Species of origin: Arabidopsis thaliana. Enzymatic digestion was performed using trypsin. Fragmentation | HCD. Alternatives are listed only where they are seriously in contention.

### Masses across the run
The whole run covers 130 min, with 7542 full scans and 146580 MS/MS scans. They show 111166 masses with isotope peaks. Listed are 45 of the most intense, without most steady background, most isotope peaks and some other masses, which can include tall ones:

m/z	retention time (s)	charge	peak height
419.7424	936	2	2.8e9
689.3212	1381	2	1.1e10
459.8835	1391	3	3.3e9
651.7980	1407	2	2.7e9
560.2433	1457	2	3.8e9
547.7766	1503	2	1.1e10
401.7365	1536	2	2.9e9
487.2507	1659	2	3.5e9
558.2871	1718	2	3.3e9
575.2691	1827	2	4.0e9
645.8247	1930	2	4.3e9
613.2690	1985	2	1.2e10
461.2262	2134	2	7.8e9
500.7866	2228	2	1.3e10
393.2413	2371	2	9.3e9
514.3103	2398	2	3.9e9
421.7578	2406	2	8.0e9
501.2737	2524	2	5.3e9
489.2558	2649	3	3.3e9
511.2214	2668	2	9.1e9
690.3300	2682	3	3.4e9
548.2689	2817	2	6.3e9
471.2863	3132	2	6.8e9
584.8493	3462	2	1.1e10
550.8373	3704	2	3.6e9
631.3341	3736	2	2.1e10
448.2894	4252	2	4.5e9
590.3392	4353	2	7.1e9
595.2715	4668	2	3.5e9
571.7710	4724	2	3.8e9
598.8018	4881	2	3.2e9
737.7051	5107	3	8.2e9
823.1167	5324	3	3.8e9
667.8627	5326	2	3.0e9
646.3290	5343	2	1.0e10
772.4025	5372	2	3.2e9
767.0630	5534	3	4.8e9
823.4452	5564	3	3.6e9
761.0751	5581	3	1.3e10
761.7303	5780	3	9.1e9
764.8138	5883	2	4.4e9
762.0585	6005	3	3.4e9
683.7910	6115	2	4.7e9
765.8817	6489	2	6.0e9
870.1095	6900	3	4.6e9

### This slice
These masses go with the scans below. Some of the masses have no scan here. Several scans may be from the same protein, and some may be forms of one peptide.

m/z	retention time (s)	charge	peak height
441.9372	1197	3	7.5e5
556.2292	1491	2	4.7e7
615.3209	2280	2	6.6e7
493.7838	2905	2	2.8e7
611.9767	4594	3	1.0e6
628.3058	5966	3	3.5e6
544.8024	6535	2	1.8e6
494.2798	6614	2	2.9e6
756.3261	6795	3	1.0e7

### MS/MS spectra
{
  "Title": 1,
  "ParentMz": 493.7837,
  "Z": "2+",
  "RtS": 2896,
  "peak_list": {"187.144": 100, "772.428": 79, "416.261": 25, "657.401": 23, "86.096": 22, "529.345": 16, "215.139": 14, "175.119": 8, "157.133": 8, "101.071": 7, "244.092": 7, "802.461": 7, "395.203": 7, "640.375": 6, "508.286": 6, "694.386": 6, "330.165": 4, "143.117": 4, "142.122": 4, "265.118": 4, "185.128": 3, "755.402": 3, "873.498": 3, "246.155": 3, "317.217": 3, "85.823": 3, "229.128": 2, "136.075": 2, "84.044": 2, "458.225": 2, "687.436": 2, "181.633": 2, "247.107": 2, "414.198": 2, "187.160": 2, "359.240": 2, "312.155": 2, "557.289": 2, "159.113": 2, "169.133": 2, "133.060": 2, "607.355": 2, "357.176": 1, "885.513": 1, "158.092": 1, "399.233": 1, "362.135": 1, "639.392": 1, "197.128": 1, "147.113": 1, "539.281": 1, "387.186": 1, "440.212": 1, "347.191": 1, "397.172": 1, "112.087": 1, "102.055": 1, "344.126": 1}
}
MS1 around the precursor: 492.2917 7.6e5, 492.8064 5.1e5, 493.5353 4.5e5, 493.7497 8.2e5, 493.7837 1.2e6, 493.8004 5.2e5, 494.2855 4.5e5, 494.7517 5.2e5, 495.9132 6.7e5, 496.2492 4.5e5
Annotated peaks:
175.119  y1
246.155  y2
359.240  y3
416.261  y4
529.345  y5
657.401  y6
772.428  y7
885.513  y8
215.139  b2
330.165  b3
458.225  b4
158.092  y1-NH3
229.128  y2-NH3
399.233  y4-NH3
640.375  y6-NH3
755.402  y7-NH3
197.128  b2-H2O
312.155  b3-H2O
440.212  b4-H2O
187.144  a2
157.133  internal IA-CO
185.128  internal IA
244.092  internal DQ
357.176  internal IDQ
414.198  internal DQLG
84.044  immonium Q-NH3
86.096  immonium L/I
101.071  immonium Q
112.087  immonium R-NH3
What it could be:
* TIDQLGIAR (near certain)
From: Chaperonin 60 subunit alpha 1, chloroplastic (CPN60A1, P21238)

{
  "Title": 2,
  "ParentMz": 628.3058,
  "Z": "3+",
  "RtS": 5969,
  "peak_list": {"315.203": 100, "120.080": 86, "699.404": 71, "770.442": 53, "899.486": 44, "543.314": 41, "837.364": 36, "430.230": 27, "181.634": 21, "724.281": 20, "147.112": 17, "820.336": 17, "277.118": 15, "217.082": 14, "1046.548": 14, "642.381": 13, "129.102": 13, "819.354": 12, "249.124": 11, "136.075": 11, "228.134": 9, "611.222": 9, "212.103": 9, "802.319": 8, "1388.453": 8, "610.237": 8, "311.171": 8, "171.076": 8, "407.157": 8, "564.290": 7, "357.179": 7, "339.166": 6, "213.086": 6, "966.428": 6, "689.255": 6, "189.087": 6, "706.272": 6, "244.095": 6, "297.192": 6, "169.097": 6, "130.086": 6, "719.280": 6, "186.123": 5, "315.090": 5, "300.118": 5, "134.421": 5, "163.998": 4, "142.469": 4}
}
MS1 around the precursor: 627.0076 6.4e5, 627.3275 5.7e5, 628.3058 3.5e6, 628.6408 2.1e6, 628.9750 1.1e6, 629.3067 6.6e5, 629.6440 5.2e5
Annotated peaks:
147.112  y1
315.203  y3
430.230  y4
543.314  y5
642.381  y6
699.404  y7
770.442  y8
899.486  y9
1046.548  y10
217.082  b2
610.237  b5
724.281  b6
837.364  b7
129.102  y1-H2O
130.086  y1-NH3
297.192  y3-H2O
300.118  b3-H2O
706.272  b6-H2O
819.354  b7-H2O
820.336  b7-NH3
966.428  b8-H2O
189.087  a2
169.097  internal PA
213.086  internal DP
228.134  internal NL
244.095  internal EN
249.124  internal FE-CO
277.118  internal FE
339.166  internal ENL-H2O
357.179  internal ENL
407.157  internal YEN
120.080  immonium F
136.075  immonium Y
What it could be:
* TDTYENLFEAGVIDPAK (near certain)
From: Chaperonin 60 subunit alpha 1, chloroplastic (CPN60A1, P21238)

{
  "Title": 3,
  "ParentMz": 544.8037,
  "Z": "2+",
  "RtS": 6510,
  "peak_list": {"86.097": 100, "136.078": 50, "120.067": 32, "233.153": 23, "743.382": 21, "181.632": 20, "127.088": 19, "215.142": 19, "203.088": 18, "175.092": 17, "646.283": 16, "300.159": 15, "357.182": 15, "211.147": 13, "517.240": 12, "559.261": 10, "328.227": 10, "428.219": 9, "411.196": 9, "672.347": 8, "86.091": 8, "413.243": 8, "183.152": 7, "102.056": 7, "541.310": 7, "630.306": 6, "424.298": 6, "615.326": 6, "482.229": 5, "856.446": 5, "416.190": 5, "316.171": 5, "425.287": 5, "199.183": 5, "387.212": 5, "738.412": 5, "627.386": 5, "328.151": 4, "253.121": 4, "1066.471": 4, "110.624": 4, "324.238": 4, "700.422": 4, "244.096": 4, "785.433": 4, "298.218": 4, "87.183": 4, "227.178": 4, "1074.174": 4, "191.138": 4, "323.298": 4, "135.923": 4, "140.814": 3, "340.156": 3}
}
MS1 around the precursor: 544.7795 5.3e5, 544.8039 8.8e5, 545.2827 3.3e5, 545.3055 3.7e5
Annotated peaks:
120.067  y1
233.153  y2
203.088  b2
316.171  b3
559.261  b5
672.347  b6
743.382  b7
102.056  y1-H2O
215.142  y2-H2O
328.227  y3-H2O
627.386  y6-H2O
175.092  a2
199.183  internal IL-CO
227.178  internal IL
244.096  internal QD
298.218  internal IAI
300.159  internal DIA
357.182  internal LQD
413.243  internal DIAI
428.219  internal QDIA
86.097  immonium L/I
What it could be:
* AMLQDIAILT (near certain)
From: Chaperonin 60 subunit alpha 1, chloroplastic (CPN60A1, P21238)

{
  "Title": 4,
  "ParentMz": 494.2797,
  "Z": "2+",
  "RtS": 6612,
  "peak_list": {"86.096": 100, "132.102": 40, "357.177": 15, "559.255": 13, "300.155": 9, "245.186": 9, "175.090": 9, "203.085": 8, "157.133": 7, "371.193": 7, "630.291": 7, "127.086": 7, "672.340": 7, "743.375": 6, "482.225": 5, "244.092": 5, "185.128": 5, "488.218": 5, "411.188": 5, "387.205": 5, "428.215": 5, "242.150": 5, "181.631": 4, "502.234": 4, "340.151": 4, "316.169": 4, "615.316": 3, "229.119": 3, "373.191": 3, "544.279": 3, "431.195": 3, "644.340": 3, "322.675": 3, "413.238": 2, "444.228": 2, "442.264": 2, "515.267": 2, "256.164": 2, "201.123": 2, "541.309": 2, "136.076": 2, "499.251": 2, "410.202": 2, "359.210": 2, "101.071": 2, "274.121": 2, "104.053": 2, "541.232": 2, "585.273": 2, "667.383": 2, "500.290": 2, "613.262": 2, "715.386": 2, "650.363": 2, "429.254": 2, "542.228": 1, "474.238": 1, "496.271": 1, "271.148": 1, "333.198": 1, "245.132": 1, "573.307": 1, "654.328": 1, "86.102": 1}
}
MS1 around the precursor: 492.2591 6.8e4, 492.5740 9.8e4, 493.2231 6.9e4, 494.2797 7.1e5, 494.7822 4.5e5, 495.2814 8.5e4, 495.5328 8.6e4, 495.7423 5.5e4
Compared with scan 3, the neutral mass is about 101.05 Da lighter. Shared peaks include scan 3's b2, b3, b5, b6 and b7. Moved by the same mass: scan 3's y2 to 132.102 (y1 here).
Annotated peaks:
132.102  y1
245.186  y2
203.085  b2
316.169  b3
444.228  b4
559.255  b5
672.340  b6
743.375  b7
542.228  b5-NH3
654.328  b6-H2O
175.090  a2
644.340  a6
715.386  a7
157.133  internal IA-CO
185.128  internal IA
201.123  internal DI-CO
229.119  internal DI
242.150  internal LQ
244.092  internal QD
245.132  internal ML
300.155  internal DIA
357.177  internal LQD
373.191  internal MLQ
413.238  internal DIAI
428.215  internal QDIA
488.218  internal MLQD
86.096  immonium L/I
101.071  immonium Q
104.053  immonium M
What it could be:
* AMLQDIAIL (near certain)
From: Chaperonin 60 subunit alpha 1, chloroplastic (CPN60A1, P21238)

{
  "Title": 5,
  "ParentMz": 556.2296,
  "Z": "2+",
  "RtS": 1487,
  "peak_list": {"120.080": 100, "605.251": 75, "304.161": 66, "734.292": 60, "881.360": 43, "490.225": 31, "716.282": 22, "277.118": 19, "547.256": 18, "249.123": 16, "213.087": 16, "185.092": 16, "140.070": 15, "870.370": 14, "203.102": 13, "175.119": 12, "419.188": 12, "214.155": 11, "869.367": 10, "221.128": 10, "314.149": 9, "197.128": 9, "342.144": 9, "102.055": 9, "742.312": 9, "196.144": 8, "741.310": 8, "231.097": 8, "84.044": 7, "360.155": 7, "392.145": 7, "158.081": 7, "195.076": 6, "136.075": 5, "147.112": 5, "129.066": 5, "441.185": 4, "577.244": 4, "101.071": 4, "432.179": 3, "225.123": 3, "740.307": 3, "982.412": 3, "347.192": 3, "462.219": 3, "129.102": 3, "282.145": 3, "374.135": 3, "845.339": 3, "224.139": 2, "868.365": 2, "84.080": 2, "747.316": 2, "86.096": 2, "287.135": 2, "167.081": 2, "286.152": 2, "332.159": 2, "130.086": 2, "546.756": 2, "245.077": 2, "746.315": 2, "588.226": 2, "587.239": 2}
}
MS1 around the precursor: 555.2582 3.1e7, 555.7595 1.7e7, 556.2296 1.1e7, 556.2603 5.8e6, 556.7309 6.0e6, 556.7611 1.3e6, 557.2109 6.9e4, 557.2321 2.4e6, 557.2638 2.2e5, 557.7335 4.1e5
Annotated peaks:
175.119  y1
304.161  y2
419.188  y3
490.225  y4
605.251  y5
734.292  y6
881.360  y7
441.185  y7²⁺
982.412  y8
231.097  b2
286.152  y2-H2O
287.135  y2-NH3
587.239  y5-H2O
588.226  y5-NH3
716.282  y6-H2O
432.179  y7-H2O²⁺
213.087  b2-H2O
360.155  b3-H2O
102.055  a1
203.102  a2
221.128  internal TF-CO
245.077  internal ED
249.123  internal TF
277.118  internal FE
374.135  internal FED-H2O
392.145  internal FED
84.044  immonium E-H2O
120.080  immonium F
What it could be:
* ETFEDADER (near certain)
From: Chaperonin 60 subunit alpha 1, chloroplastic (CPN60A1, P21238)
Likely interfering peptide: QIGAYDDAEK (2+), giving y1 147.112, y3 347.192, y4 462.219, y5 577.244, y6 740.307, y8 868.365

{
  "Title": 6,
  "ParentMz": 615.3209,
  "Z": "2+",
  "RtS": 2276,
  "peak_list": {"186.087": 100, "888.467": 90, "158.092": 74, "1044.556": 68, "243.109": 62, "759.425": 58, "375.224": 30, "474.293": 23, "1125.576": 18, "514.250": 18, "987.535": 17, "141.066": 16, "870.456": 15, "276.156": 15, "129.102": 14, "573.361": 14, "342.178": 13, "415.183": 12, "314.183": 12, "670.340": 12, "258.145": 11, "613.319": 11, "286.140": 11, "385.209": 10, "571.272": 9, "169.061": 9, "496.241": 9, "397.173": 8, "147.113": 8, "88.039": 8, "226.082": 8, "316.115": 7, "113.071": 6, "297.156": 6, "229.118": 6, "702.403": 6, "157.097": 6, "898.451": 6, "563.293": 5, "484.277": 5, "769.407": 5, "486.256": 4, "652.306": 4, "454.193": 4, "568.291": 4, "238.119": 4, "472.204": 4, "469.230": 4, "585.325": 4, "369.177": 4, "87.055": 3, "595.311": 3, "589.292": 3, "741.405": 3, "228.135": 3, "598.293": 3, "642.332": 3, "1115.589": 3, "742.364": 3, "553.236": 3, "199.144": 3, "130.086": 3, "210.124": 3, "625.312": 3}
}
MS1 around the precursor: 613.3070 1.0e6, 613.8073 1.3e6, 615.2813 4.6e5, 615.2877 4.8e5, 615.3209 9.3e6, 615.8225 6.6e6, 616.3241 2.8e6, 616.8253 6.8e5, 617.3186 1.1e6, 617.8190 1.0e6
Annotated peaks:
147.113  y1
276.156  y2
375.224  y3
474.293  y4
573.361  y5
702.403  y6
759.425  y7
888.467  y8
987.535  y9
1044.556  y10
1115.589  y11
186.087  b2
243.109  b3
342.178  b4
129.102  y1-H2O
130.086  y1-NH3
258.145  y2-H2O
870.456  y8-H2O
169.061  b2-NH3
226.082  b3-NH3
454.193  b5-NH3
87.055  a1
158.092  a2
314.183  a4
157.097  internal GV
199.144  internal VV
228.135  internal AGV
229.118  internal VE
286.140  internal GVE
316.115  internal EGE
385.209  internal GEVV
415.183  internal VEGE
What it could be:
* NAGVEGEVVVEK (near certain)
From: Chaperonin 60 subunit alpha 1, chloroplastic (CPN60A1, P21238)

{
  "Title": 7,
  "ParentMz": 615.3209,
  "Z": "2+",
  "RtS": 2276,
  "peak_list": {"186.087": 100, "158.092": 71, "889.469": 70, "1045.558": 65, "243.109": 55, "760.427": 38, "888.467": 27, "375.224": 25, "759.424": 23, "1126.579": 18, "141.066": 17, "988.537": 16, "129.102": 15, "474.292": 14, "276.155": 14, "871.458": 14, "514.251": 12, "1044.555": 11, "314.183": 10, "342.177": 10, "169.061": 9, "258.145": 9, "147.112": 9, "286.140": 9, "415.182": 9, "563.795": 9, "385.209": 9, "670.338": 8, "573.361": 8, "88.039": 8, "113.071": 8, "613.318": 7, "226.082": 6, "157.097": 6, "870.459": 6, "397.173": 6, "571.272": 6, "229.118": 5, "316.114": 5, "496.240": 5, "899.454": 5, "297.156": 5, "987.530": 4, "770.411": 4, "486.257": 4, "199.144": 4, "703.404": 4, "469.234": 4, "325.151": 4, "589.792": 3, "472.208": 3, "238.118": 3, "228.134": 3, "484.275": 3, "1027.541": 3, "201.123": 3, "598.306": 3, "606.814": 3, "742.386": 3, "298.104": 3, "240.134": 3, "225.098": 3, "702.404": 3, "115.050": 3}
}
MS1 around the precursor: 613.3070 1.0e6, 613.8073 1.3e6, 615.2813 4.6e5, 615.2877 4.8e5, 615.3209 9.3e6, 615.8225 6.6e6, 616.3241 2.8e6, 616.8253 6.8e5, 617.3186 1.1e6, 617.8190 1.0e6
Same precursor as scan 6 and at about the same time. Recurring here: that scan's y3, y4, y5, y6, y7, y8, y9 and y10.
Annotated peaks:
147.112  y1
276.155  y2
375.224  y3
474.292  y4
573.361  y5
702.404  y6
759.424  y7
888.467  y8
987.530  y9
1044.555  y10
186.087  b2
243.109  b3
342.177  b4
129.102  y1-H2O
258.145  y2-H2O
870.459  y8-H2O
169.061  b2-NH3
225.098  b3-H2O
226.082  b3-NH3
325.151  b4-NH3
158.092  a2
314.183  a4
606.814  precursor-NH3²⁺
157.097  internal GV
199.144  internal VV
201.123  internal VE-CO
228.134  internal AGV
229.118  internal VE
286.140  internal GVE
298.104  internal EGE-H2O
316.114  internal EGE
385.209  internal GEVV
415.182  internal VEGE
What it could be:
* NAGVEGEVVVEK (near certain)
From: Chaperonin 60 subunit alpha 1, chloroplastic (CPN60A1, P21238)

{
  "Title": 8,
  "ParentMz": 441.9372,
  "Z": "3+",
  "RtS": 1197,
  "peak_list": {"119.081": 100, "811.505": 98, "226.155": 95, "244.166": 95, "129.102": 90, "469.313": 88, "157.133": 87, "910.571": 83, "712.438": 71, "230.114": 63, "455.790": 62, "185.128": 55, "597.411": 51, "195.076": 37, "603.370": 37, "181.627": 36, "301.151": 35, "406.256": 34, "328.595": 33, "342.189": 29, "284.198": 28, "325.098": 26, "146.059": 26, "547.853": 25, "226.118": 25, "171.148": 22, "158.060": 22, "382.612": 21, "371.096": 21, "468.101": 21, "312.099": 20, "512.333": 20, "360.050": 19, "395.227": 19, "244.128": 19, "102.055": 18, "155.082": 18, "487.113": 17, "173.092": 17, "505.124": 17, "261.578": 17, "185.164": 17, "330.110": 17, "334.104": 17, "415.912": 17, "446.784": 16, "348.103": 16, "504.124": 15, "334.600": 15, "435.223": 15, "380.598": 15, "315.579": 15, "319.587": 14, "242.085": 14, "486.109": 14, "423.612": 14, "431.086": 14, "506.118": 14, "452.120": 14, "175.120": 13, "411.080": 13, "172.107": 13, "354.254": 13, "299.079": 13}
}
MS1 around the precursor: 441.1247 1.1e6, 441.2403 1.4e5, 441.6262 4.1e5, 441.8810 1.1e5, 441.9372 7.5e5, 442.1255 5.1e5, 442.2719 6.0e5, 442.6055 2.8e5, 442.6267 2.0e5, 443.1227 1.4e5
Annotated peaks:
244.166  y2
469.313  y4
597.411  y5
712.438  y6
811.505  y7
406.256  y7²⁺
910.571  y8
455.790  y8²⁺
512.333  y9²⁺
547.853  y10²⁺
230.114  b2
301.151  b3
129.102  y1-H2O
226.155  y2-H2O
446.784  y8-H2O²⁺
603.370  y11-NH3²⁺
284.198  internal AIV
What it could be:
* TQAIVVDKPKPK (near certain)
From: Chaperonin 60 subunit alpha 1, chloroplastic (CPN60A1, P21238)

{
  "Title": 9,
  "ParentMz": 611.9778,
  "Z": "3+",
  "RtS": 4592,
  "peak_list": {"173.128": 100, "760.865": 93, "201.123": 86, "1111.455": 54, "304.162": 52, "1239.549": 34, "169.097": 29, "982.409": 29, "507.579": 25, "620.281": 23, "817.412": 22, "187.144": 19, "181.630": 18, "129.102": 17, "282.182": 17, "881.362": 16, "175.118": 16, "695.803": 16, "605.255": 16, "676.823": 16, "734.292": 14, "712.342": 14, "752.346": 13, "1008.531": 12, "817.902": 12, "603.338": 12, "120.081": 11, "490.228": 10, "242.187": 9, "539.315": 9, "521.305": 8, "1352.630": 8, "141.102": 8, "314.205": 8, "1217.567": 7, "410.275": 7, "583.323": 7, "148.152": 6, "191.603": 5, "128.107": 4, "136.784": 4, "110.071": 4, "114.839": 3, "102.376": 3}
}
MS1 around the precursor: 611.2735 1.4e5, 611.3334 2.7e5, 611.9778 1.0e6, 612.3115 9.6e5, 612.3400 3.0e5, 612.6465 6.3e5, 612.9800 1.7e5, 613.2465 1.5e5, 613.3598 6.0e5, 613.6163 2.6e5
Relative to scan 5, the neutral mass is about 722.47 Da heavier. The peaks in common include that scan's y1, y2, y4, y5, y6, y7 and y8.
Annotated peaks:
175.118  y1
304.162  y2
490.228  y4
605.255  y5
734.292  y6
881.362  y7
982.409  y8
1111.455  y9
1239.549  y10
620.281  y10²⁺
1352.630  y11
676.823  y11²⁺
712.342  y12²⁺
760.865  y13²⁺
507.579  y13³⁺
817.412  y14²⁺
201.123  b2
314.205  b3
752.346  y13-NH3²⁺
173.128  a2
141.102  internal PA-CO
169.097  internal PA
242.187  internal IK
282.182  internal IPA
410.275  internal PAIK
539.315  internal PAIKE
120.081  immonium F
What it could be:
* TVIPAIKETFEDADER (near certain)
From: Chaperonin 60 subunit alpha 1, chloroplastic (CPN60A1, P21238)

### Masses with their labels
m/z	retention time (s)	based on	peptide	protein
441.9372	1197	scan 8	TQAIVVDKPKPK	CPN60A1
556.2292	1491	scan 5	ETFEDADER	CPN60A1
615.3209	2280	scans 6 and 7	NAGVEGEVVVEK	CPN60A1
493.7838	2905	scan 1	TIDQLGIAR	CPN60A1
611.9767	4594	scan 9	TVIPAIKETFEDADER	CPN60A1
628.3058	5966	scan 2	TDTYENLFEAGVIDPAK	CPN60A1
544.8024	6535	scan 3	AMLQDIAILT	CPN60A1
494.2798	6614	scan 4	AMLQDIAIL	CPN60A1
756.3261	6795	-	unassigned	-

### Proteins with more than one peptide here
- Scans 1, 2, 3, 4, 5, 6, 7, 8 and 9: 8 peptides of Chaperonin 60 subunit alpha 1, chloroplastic (CPN60A1, P21238). These scans cover residues 331-340, 357-365, 468-483, 503-514, 528-544 and 563-574 of its 586 residues.